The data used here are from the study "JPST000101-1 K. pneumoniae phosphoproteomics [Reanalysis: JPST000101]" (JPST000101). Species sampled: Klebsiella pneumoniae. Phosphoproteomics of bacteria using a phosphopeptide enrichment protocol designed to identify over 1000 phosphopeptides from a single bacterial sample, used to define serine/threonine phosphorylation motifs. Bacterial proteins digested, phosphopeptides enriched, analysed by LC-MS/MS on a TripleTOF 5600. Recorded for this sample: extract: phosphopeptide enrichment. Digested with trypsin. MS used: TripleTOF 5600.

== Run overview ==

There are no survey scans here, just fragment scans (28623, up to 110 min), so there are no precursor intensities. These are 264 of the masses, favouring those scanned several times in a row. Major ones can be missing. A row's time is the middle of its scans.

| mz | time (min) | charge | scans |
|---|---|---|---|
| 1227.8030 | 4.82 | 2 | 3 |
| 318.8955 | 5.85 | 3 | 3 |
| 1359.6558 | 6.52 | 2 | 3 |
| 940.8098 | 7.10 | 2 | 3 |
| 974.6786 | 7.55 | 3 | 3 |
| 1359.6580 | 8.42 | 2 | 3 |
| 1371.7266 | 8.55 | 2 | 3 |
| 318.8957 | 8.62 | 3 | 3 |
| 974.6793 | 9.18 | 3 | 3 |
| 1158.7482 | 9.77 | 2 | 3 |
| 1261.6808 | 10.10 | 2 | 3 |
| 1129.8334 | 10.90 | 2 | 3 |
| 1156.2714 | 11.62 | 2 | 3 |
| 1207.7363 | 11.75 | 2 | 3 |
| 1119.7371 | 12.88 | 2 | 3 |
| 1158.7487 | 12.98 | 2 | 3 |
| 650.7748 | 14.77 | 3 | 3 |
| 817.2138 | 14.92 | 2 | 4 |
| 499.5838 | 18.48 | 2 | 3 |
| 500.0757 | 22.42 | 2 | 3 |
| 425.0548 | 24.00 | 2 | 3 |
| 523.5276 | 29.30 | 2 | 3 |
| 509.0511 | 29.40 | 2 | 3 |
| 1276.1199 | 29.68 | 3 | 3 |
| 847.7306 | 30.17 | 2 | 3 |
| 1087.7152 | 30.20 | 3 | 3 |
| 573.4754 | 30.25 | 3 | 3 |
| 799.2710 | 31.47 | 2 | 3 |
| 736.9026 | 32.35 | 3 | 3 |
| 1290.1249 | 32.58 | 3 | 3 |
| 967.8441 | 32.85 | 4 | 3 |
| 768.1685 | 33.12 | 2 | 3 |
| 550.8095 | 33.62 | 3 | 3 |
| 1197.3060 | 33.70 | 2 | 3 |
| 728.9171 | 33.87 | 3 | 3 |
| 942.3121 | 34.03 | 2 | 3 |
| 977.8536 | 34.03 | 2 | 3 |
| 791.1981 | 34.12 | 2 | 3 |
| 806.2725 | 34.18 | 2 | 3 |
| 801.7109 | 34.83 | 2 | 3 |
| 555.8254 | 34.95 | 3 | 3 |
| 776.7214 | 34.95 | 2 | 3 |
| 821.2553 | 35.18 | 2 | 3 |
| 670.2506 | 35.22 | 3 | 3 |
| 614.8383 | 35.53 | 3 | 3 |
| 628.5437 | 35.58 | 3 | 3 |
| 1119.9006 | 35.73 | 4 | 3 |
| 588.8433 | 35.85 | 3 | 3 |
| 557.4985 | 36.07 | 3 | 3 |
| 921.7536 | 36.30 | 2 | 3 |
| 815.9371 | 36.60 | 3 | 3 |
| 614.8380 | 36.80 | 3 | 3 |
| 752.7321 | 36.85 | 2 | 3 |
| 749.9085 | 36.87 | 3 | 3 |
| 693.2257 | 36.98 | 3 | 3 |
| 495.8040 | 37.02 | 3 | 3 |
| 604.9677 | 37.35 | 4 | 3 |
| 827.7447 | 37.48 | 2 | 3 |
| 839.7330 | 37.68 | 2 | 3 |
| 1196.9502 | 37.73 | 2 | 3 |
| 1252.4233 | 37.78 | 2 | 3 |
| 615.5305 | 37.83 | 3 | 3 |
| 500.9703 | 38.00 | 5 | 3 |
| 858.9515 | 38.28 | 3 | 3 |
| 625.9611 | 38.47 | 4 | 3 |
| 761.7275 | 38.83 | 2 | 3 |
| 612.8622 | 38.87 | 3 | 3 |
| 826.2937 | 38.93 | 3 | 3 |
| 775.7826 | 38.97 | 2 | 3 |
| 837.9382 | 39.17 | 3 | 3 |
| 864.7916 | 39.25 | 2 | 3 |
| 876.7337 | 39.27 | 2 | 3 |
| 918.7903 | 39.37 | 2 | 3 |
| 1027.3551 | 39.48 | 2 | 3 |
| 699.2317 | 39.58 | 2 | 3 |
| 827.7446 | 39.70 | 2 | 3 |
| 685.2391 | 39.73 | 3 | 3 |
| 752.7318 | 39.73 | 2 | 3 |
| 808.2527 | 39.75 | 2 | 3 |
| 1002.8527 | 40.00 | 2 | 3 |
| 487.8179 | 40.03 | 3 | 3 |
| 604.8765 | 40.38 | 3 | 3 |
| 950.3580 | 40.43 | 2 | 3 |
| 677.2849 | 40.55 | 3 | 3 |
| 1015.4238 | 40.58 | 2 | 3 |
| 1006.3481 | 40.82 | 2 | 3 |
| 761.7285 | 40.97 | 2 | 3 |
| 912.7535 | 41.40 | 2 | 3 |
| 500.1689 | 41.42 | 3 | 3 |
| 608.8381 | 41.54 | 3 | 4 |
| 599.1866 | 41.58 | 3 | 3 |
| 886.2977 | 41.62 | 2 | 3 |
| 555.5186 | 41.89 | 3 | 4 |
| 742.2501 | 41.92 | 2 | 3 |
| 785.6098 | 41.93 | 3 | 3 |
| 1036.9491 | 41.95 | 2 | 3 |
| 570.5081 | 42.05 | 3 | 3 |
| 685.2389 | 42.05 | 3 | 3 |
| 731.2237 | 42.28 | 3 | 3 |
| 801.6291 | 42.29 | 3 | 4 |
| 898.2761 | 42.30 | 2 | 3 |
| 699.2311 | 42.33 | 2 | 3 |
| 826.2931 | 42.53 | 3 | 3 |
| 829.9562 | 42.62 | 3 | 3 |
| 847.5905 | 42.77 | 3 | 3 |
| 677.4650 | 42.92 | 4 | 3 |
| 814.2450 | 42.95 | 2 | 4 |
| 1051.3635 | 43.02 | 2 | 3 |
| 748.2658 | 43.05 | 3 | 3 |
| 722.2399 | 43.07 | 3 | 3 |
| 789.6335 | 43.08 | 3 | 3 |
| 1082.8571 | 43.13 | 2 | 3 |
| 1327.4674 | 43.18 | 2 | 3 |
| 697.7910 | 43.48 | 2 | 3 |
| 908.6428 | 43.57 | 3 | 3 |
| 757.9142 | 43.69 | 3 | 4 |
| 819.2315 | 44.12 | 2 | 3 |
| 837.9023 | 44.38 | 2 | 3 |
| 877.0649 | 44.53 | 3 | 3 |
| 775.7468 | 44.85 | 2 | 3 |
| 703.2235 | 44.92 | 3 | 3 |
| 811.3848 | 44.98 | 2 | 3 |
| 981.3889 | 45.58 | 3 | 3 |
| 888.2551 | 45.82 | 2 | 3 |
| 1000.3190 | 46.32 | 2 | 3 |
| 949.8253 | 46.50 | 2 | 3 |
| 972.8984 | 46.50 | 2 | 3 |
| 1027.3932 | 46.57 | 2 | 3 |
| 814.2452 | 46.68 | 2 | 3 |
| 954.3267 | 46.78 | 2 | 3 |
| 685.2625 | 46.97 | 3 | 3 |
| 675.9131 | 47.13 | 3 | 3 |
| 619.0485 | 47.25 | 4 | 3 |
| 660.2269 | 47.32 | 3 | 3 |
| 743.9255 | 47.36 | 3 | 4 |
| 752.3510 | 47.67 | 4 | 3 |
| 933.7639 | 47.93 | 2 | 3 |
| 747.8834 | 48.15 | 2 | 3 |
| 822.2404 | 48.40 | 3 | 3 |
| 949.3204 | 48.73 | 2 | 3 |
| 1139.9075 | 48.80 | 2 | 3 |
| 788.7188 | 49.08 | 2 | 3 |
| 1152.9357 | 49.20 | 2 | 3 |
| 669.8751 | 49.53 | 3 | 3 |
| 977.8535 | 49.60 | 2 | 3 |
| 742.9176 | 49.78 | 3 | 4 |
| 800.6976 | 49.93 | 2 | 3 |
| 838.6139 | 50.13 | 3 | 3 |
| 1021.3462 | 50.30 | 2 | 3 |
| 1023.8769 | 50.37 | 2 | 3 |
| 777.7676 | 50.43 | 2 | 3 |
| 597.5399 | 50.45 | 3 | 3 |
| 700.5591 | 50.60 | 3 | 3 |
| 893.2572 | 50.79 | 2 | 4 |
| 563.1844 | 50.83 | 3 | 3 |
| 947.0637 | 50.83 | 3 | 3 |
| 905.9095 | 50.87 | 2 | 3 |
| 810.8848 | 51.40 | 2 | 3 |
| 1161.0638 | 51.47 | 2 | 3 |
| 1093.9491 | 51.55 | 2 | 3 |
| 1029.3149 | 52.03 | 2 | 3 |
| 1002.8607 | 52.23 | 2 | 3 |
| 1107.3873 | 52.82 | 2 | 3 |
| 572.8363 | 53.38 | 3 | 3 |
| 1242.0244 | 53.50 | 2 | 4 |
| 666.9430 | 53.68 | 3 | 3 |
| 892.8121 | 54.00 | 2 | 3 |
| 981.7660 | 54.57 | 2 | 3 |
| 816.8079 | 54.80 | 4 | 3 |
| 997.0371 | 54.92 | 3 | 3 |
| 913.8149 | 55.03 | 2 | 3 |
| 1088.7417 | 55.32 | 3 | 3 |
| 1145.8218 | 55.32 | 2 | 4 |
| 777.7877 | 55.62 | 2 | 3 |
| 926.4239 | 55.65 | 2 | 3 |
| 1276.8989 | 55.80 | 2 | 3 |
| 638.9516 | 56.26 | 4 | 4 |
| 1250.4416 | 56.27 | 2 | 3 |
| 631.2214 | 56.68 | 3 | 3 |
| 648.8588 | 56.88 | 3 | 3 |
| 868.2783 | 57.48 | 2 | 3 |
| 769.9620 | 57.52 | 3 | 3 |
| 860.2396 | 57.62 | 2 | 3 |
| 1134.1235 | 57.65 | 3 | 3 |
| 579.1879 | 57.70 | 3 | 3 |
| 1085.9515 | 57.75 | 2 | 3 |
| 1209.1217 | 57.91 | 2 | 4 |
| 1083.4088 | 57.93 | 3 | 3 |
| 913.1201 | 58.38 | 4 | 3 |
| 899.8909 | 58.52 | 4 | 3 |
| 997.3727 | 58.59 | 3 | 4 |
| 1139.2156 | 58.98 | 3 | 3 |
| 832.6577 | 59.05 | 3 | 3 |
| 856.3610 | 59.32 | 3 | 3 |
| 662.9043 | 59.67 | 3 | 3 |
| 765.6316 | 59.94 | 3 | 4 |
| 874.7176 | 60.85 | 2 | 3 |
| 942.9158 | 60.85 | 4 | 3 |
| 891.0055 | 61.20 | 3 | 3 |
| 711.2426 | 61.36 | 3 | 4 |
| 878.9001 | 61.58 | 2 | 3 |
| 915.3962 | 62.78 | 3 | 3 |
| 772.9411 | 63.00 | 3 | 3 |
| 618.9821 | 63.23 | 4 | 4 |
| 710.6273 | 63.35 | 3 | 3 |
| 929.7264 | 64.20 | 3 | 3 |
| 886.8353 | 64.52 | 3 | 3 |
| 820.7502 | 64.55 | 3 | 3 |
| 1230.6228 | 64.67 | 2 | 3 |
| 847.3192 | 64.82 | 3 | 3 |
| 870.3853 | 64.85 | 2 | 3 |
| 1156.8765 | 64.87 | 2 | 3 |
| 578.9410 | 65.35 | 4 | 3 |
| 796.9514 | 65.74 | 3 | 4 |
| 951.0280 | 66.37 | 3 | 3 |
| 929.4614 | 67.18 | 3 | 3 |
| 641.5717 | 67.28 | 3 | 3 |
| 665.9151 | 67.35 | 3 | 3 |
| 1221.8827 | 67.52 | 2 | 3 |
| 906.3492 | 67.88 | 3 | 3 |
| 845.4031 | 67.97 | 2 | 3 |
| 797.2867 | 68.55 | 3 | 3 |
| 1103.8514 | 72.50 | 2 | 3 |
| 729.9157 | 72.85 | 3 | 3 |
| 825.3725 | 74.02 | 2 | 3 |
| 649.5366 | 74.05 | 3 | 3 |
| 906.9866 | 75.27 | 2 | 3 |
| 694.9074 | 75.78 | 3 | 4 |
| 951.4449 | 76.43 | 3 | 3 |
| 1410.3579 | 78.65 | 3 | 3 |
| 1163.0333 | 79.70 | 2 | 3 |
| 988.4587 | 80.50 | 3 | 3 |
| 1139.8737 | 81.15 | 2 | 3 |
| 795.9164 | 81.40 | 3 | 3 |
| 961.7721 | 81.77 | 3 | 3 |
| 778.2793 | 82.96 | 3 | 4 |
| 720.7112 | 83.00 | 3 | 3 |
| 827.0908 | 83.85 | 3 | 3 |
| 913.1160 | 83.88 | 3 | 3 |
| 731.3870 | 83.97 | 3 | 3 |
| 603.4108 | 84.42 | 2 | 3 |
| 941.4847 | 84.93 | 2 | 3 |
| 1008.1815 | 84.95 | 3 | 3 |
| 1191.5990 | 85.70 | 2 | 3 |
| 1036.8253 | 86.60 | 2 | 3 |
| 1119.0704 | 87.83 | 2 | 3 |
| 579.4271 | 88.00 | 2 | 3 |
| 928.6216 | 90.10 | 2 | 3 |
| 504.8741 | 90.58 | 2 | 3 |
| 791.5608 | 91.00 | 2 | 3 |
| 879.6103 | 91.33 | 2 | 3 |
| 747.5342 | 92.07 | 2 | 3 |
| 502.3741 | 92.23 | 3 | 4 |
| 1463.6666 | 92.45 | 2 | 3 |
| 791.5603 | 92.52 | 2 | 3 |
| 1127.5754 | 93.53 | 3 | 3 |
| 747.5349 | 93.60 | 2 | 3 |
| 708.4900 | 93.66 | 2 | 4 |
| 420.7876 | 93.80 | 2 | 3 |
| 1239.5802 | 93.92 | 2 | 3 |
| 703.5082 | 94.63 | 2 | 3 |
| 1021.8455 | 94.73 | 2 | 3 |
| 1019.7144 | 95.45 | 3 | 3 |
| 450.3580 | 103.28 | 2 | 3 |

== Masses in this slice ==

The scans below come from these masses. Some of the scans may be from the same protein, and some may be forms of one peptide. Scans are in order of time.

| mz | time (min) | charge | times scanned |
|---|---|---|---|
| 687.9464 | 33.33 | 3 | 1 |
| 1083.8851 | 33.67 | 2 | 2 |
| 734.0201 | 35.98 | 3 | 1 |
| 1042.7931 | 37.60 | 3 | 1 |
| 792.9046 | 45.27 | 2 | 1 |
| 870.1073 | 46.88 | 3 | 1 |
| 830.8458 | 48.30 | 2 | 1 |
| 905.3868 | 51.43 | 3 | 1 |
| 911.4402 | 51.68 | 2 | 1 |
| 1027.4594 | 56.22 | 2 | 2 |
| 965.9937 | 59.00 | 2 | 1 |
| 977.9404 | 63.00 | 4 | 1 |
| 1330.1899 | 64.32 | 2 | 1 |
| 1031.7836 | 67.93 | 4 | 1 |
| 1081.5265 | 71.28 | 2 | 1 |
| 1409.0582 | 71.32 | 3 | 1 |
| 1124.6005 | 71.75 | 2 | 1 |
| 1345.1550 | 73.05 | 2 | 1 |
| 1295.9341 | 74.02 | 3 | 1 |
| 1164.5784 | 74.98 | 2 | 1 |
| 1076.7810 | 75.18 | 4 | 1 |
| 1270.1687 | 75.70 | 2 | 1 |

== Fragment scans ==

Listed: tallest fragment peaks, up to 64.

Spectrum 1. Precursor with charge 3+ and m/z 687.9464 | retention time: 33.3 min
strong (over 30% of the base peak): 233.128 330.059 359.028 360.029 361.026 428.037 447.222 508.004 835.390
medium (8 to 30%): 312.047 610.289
Matched peaks:
  447.22 y4+
  610.29 y5+
  835.39 y7+
Sequences that fit:
1. YC(+57.02)HM(+15.99)AC(+57.02)PYGAPQYNADK, probability 0.60
2. something else, probability 0.40

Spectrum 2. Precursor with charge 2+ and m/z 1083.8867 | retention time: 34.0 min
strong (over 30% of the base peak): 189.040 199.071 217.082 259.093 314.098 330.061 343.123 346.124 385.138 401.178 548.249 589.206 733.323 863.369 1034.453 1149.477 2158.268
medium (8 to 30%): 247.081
Matched peaks:
  199.07 SE-H2O internal
  217.08 SE internal
  259.09 y2-H2O+
  346.12 y3-H2O+
  401.18 b3+
  548.25 b4+
  589.21 y6-H2O+
  733.32 b6+
  1034.45 b9+
  1149.48 b10+
Sequences that fit:
1. REDFANETADDS(+79.97)EAGDSEE, probability 0.45
2. REDFANETADDSEAGDS(+79.97)EE, probability 0.40

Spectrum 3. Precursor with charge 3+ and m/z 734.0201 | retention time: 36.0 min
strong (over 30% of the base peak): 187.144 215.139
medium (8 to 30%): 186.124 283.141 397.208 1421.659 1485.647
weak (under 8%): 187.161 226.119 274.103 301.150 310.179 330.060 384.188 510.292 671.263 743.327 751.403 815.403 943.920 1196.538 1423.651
Matched peaks:
  186.12 GK internal
  187.14 a2+
  215.14 b2+
  226.12 PQ internal
  274.10 TDG internal
  301.15 DGK internal
  310.18 y2+
  397.21 y3+
  510.29 y4+
  671.26 PQTDND internal
  743.33 y13++
  751.40 y7-CH4SO+
  815.40 y7+
  943.92 y17++
  1196.54 y11-CH4SO+
  1421.66 y13-CH4SO+
  1485.65 y13+
Sequences that fit:
1. TIVTDGKPQTDNDTGM(+15.99)ISYK, probability 0.90

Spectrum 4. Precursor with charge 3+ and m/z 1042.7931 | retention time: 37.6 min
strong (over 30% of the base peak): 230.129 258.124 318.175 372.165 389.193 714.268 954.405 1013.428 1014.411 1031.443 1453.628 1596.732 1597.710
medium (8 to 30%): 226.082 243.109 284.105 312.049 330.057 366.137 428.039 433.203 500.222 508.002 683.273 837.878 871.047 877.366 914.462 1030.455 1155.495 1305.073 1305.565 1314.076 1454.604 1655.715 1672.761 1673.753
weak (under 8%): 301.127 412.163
Matched peaks:
  230.13 a2+
  243.11 NQ internal
  258.12 b2+
  301.13 y6-H2O++
  318.18 y3+
  372.17 b3+
  433.20 y4+
  500.22 b4+
  877.37 y9+
  1013.43 y11-H2O+
  1014.41 y11-NH3+
  1030.46 y20++
  1031.44 y11+
  1305.07 y26-H2O++
  1305.57 y26-NH3++
  1314.08 y26++
  1453.63 b13+
  1673.75 y17+
Sequences that fit:
1. AWNQPGNNGQDRDPWGSSKPGGNSEGN(+0.98)GNK, probability 0.85
2. something else, probability 0.15

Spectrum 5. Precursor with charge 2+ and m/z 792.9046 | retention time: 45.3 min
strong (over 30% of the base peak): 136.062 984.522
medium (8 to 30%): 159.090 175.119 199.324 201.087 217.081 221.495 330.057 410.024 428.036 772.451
Matched peaks:
  175.12 y1+
  772.45 y6+
  984.52 y8+
Sequences that fit:
1. LSEAAEPDIYHAIR, probability 0.60
2. something else, probability 0.40

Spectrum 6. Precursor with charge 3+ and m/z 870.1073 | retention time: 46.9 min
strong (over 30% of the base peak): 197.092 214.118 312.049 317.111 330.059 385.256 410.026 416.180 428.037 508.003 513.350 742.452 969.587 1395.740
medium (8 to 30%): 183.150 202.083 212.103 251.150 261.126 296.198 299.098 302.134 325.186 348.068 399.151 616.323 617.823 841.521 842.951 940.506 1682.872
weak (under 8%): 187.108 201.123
Matched peaks:
  187.11 VS internal
  197.09 b2-NH3+
  201.12 TV internal
  202.08 NS internal
  214.12 b2+
  299.10 NSD-H2O internal
  302.13 SDV internal
  317.11 NSD internal
  385.26 y3+
  399.15 b4-NH3+
  416.18 b4+
  513.35 y4+
  742.45 y6+
  841.52 y7+
  969.59 y8+
  1395.74 y12-H3PO4+
  1682.87 y15-H3PO4+
Sequences that fit:
1. VNSDVLTVSTVNS(+79.97)QDQVTQKPLR, probability 0.85
2. something else, probability 0.15

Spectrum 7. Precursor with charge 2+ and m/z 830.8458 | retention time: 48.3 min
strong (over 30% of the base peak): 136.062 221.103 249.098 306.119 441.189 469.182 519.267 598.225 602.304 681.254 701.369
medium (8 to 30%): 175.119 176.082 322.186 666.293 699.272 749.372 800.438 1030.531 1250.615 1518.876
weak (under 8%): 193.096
Matched peaks:
  175.12 y1+
  221.10 a2+
  249.10 b2+
  306.12 b3+
  322.19 y2+
  441.19 a4+
  469.18 b4+
  519.27 y5-H3PO4+
  598.23 b5+
  699.27 b6+
Sequences that fit:
1. (-17.03)-QHGYETVVM(+15.99)GAS(+79.97)FR, probability 0.99

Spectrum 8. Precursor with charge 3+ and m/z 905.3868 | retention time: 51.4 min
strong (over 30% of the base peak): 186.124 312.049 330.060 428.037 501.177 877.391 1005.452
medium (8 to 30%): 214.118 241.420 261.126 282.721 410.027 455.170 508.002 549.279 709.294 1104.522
Matched peaks:
  186.12 a2+
  214.12 b2+
  261.13 y2-NH3+
  501.18 PAC(+57.02)GD internal
  549.28 y5+
  709.29 y6+
  877.39 y8+
  1005.45 y10+
  1104.52 y11+
Sequences that fit:
1. NVGSFDNSDENVGSGMVGAPAC(+57.02)GDVMK, probability 0.60
2. something else, probability 0.40

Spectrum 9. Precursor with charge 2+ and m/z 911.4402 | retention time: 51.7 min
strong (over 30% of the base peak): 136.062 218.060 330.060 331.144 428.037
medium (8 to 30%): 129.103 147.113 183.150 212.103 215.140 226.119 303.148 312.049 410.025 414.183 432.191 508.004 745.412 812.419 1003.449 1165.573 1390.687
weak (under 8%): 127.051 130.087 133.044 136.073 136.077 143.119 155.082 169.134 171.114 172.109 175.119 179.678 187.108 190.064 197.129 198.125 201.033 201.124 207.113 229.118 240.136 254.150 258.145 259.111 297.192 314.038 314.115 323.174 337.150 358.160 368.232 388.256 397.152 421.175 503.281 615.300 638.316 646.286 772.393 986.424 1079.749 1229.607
Matched peaks:
  129.10 y1-H2O+
  130.09 y1-NH3+
  133.04 a1+
  136.08 imm Y
  147.11 y1+
  190.06 a2+
  218.06 b2+
  258.15 y2-NH3+
  303.15 a3+
  331.14 b3+
  358.16 LED internal
  388.26 y3+
  414.18 b4-H2O+
  421.18 QYE internal
  432.19 b4+
  503.28 y4+
  615.30 y5-NH3+
  638.32 y10-H2O++
  646.29 PQYEQ internal
  745.41 y6+
  1165.57 y9+
  1390.69 y11+
Sequences that fit:
1. C(+57.02)GLTPQYEQLEDLQK, probability 0.99

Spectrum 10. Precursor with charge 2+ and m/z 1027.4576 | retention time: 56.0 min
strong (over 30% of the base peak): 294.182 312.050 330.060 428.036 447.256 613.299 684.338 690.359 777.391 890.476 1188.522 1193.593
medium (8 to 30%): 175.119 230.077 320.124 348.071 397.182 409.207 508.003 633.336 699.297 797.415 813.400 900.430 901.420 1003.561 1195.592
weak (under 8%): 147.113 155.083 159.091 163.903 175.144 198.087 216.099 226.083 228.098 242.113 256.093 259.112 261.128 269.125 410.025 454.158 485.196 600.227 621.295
Matched peaks:
  147.11 y1+
  230.08 b2+
  269.13 PGN internal
  294.18 y2+
  320.12 GFD internal
  397.18 PGNQ internal
  409.21 y3+
  600.23 b6-H2O+
  613.30 y5+
  684.34 y6+
  797.42 y7+
  1193.59 y11+
Sequences that fit:
1. DNTGTENEPGNQLAGFDFK, probability 0.90

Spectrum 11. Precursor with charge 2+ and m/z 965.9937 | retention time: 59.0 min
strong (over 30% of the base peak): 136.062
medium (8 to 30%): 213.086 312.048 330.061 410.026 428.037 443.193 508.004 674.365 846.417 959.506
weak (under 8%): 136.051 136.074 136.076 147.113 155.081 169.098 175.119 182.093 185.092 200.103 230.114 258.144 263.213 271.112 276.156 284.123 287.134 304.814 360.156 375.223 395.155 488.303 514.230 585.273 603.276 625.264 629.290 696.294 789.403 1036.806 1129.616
Matched peaks:
  147.11 y1+
  182.09 b2-H2O+
  200.10 b2+
  258.14 y2-H2O+
  276.16 y2+
  375.22 y3+
  395.16 b4-NH3+
  488.30 y4+
  674.37 y6+
  789.40 y7+
  846.42 y8+
  959.51 y9+
  1129.62 y11+
Sequences that fit:
1. QAPDFTAAAVLGN(+0.98)GEIVEK, probability 0.98

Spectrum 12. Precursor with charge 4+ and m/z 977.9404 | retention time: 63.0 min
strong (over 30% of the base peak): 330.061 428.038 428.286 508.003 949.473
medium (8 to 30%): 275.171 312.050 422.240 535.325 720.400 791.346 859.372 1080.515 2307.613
Matched peaks:
  275.17 y3+
  422.24 y4+
  535.33 y5+
  720.40 y7+
  791.35 b13++
  949.47 y10+
  1080.52 y11+
Sequences that fit:
1. TGYSYWHHIYTDGYYQQGYSLGDAMGGDGQLFAGK at M+2, probability 0.60
2. something else, probability 0.40

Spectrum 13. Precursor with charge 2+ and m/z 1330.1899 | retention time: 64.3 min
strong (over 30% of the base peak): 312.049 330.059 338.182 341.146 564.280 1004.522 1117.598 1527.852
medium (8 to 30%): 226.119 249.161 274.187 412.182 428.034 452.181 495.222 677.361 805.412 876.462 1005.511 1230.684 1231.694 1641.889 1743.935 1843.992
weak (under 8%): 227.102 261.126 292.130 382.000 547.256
Matched peaks:
  226.12 QP internal
  227.10 PE internal
  249.16 a2+
  292.13 YQ internal
  338.18 y2+
  341.15 PQD internal
  412.18 PQDA internal
  547.26 y4-NH3+
  564.28 y4+
  677.36 y5+
  805.41 y6+
  876.46 y7+
  1004.52 y9+
  1117.60 y10+
  1230.68 y11+
  1231.69 y11+ isotope
  1527.85 y14+
  1641.89 y15+
  1843.99 y17+
Sequences that fit:
1. LYQPQDATTNPSLILGAAQIPEYR, probability 0.90

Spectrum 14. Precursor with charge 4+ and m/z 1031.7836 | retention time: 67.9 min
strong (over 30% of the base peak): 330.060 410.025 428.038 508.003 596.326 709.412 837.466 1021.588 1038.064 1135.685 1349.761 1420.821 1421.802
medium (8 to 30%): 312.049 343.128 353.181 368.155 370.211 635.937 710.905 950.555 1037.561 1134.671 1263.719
Matched peaks:
  368.16 b4-H2O+
  370.21 IQQ internal
  596.33 y5+
  709.41 y6+
  710.91 y13++
  837.47 y7+
  950.56 y8+
  1021.59 y9+
  1037.56 y19++
  1038.06 y19++ isotope
  1134.67 y10+
  1135.69 y10+ isotope
  1349.76 y12+
  1420.82 y13+
Sequences that fit:
1. QAADTPEIQQLQQQVEQNPEDAQLASQLALQLHQVGR at M+1, probability 0.75
2. something else, probability 0.25

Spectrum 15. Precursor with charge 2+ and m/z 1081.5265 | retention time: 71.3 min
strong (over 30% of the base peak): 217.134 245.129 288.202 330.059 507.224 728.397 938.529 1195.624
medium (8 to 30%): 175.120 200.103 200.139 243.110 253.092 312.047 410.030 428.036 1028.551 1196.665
Matched peaks:
  175.12 y1+
  217.13 PF-CO internal
  245.13 PF internal
  288.20 y2+
  507.22 PFFD internal
  728.40 y6+
  938.53 y8+
  1195.62 y11+
Sequences that fit:
1. LSPFFDEMGAEPLPVEDIR, probability 0.90

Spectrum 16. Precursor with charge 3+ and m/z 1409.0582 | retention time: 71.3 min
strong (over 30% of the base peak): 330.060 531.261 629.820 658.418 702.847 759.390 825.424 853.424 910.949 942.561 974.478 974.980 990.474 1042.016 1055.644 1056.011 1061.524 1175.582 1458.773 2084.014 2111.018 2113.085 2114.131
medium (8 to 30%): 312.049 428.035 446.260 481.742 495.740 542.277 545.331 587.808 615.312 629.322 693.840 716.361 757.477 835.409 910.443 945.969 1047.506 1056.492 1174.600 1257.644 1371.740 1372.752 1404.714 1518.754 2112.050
Matched peaks: none made
Sequences that fit: no reliable match

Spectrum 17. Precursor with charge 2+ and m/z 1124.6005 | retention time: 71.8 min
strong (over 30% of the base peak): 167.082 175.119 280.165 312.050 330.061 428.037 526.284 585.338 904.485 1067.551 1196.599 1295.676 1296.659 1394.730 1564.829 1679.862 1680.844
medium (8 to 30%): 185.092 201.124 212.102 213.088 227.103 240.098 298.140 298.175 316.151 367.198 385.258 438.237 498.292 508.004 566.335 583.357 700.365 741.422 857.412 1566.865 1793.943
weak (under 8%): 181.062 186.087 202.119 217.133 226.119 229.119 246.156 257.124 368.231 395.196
Matched peaks:
  167.08 SP-H2O internal
  175.12 y1+
  185.09 SP internal
  201.12 SL internal
  229.12 LD internal
  280.17 PSL-H2O internal
  298.18 PSL internal
  368.23 y3-NH3+
  385.26 y3+
  438.24 b5-H2O+
  526.28 PSLLD internal
  566.34 y5-NH3+
  583.36 y5+
  741.42 y7+
  904.49 y8+
  1067.55 y9+
  1196.60 y10+
  1295.68 y11+
  1394.73 y12+
  1564.83 y14+
  1679.86 y15+
Sequences that fit:
1. ASPSLLDGIVVEYYGTPTPLR, probability 0.99

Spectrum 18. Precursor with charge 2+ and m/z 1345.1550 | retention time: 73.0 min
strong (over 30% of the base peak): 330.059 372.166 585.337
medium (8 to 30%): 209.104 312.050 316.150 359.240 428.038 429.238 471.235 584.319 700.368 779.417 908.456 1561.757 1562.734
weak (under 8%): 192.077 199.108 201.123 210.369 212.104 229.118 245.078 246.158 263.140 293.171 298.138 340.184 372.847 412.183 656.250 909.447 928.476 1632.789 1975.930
Matched peaks:
  209.10 b2+
  298.14 EAP internal
  372.17 b3+
  471.24 b4+
  584.32 b5+
  779.42 y6+
  908.46 y7+
  928.48 b8+
  1561.76 y13+
  1632.79 y14+
Sequences that fit:
1. AHYVLMNVEAPQEAIDELETNFR, probability 0.90

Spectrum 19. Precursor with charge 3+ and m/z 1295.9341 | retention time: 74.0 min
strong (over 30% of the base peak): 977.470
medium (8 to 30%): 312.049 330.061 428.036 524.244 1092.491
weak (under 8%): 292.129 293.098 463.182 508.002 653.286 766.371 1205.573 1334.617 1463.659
Matched peaks:
  292.13 b3+
  463.18 PSYD internal
  524.24 y4+
  653.29 y5+
  766.37 y6+
  977.47 y8+
  1092.49 y9+
  1205.57 y10+
  1334.62 y11+
  1463.66 y12+
Sequences that fit:
1. AYGINDVQDIVHNPSYDMLFQEELDPNLEGYER at M+2, probability 0.80
2. something else, probability 0.20

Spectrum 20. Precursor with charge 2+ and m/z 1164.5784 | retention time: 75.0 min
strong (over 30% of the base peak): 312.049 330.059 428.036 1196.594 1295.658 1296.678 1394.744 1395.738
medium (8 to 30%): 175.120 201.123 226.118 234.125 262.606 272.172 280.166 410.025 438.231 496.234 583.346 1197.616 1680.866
Against scan 17, this peptide measures about 79.96 Da heavier. The peaks in common include scan 17's y1+, y5+, y10+, y11+ and y12+.
Matched peaks:
  175.12 y1+
  438.23 b5-H3PO4+
  583.35 y5+
  1196.59 y10+
  1295.66 y11+
  1394.74 y12+
  1395.74 y12+ isotope
Sequences that fit:
1. AS(+79.97)PSLLDGIVVEYYGTPTPLR, probability 0.60
2. ASPS(+79.97)LLDGIVVEYYGTPTPLR, probability 0.25

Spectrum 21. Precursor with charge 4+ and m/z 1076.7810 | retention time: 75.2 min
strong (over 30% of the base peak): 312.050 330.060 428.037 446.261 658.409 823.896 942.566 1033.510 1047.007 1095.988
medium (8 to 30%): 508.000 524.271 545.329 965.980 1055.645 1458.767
Matched peaks:
  446.26 y4+
  545.33 y5+
  658.41 y6+
  942.57 y9+
  1047.01 b19-H3PO4++
  1055.65 y10+
  1095.99 b19++
  1458.77 y15+
Sequences that fit:
1. RISEETHHALTELS(+79.97)TNAGYPITETLSGSGDLGQVLVDAIK at M+1, probability 0.20
2. RIS(+79.97)EETHHALTELSTNAGYPITETLSGSGDLGQVLVDAIK at M+1, probability 0.10
3. RISEETHHALTELST(+79.97)NAGYPITETLSGSGDLGQVLVDAIK at M+1, probability 0.05
4. RISEETHHALT(+79.97)ELSTNAGYPITETLSGSGDLGQVLVDAIK at M+1, probability 0.05
5. something else, probability 0.60

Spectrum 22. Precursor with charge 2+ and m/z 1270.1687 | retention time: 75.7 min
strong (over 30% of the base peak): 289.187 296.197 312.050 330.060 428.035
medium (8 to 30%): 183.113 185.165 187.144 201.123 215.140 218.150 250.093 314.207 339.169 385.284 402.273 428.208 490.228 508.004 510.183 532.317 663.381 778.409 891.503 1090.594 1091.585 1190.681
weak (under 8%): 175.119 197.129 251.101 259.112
Matched peaks:
  183.11 b2-H2O+
  187.14 TL-CO internal
  197.13 TL-H2O internal
  201.12 b2+
  215.14 TL internal
  218.15 y2+
  289.19 y3+
  296.20 b3-H2O+
  314.21 b3+
  402.27 y4+
  490.23 IDNF internal
  532.32 y5-NH3+
  663.38 y6+
  778.41 y7+
  1090.59 y10+
Sequences that fit:
1. VTLVSSGYDLGQQVAQIDNFIAAK at M+2, probability 0.85
2. something else, probability 0.15

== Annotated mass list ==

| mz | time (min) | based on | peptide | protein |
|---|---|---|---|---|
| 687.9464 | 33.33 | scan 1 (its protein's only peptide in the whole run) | YC(+57.02)HM(+15.99)AC(+57.02)PYGAPQYNADK (uncertain) | dmsB, if the peptide is right (rests on one peptide) |
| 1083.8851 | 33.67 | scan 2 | REDFANETADDS(+79.97)EAGDSEE (site uncertain) | rpsF |
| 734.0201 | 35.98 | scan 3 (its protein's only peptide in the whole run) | TIVTDGKPQTDNDTGM(+15.99)ISYK | Lipoprotein (A0A0J4XR98) (rests on one peptide) |
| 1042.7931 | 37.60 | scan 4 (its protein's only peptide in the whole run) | AWNQPGNNGQDRDPWGSSKPGGNSEGN(+0.98)GNK | hflK (rests on one peptide) |
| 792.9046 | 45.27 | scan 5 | LSEAAEPDIYHAIR (uncertain) | Phosphoenolpyruvate carboxykinase (ATP) (A0A2X3CVY7), if the peptide is right |
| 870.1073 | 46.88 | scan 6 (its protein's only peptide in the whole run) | VNSDVLTVSTVNS(+79.97)QDQVTQKPLR | fis (rests on one peptide) |
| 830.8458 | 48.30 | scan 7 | (-17.03)-QHGYETVVM(+15.99)GAS(+79.97)FR | talB |
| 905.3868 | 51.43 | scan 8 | NVGSFDNSDENVGSGMVGAPAC(+57.02)GDVMK (uncertain) | iscU, if the peptide is right |
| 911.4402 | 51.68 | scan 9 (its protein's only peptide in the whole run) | C(+57.02)GLTPQYEQLEDLQK | btuE (rests on one peptide) |
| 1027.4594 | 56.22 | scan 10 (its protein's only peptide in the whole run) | DNTGTENEPGNQLAGFDFK | Surface assembly of capsule (Q5XL56) (rests on one peptide) |
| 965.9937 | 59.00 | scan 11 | QAPDFTAAAVLGN(+0.98)GEIVEK | Alkyl hydroperoxide reductase protein C22 (A0A7X1LMG2) |
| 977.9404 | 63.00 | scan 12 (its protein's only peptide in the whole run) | TGYSYWHHIYTDGYYQQGYSLGDAMGGDGQLFAGK at M+2 (uncertain) | Surface assembly of capsule (Q5XL56), if the peptide is right (rests on one peptide) |
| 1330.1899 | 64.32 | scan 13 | LYQPQDATTNPSLILGAAQIPEYR | talB |
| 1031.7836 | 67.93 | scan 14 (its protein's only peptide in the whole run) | QAADTPEIQQLQQQVEQNPEDAQLASQLALQLHQVGR at M+1 (uncertain) | Co-chaperone YbbN (A0AAW8A7T6), if the peptide is right (rests on one peptide) |
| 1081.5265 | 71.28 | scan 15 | LSPFFDEMGAEPLPVEDIR | acnA |
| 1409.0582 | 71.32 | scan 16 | unassigned | - |
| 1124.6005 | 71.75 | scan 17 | ASPSLLDGIVVEYYGTPTPLR | frr |
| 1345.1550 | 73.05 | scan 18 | AHYVLMNVEAPQEAIDELETNFR | rpsF |
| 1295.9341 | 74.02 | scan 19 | AYGINDVQDIVHNPSYDMLFQEELDPNLEGYER at M+2 (uncertain) | Phosphoenolpyruvate carboxykinase (ATP) (A0A2X3CVY7), if the peptide is right |
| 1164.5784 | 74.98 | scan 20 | AS(+79.97)PSLLDGIVVEYYGTPTPLR (site uncertain) | frr |
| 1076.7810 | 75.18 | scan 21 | RISEETHHALTELS(+79.97)TNAGYPITETLSGSGDLGQVLVDAIK at M+1 (only a guess) | uspA, if the peptide is right |
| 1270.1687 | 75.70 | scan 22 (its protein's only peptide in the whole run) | VTLVSSGYDLGQQVAQIDNFIAAK at M+2 | ABC transporter substrate-binding protein (A0A927HUG8) (rests on one peptide) |

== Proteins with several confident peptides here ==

- Scans 2 and 18: 2 peptides of Small ribosomal subunit protein bS6 (rpsF, A6THB1). These scans cover residues 57-79 and 113-131 of its 131 residues.
- Scans 7 and 13: 2 peptides of Transaldolase (talB, A6T4E8). These scans cover residues 26-49 and 215-228 of its 317 residues.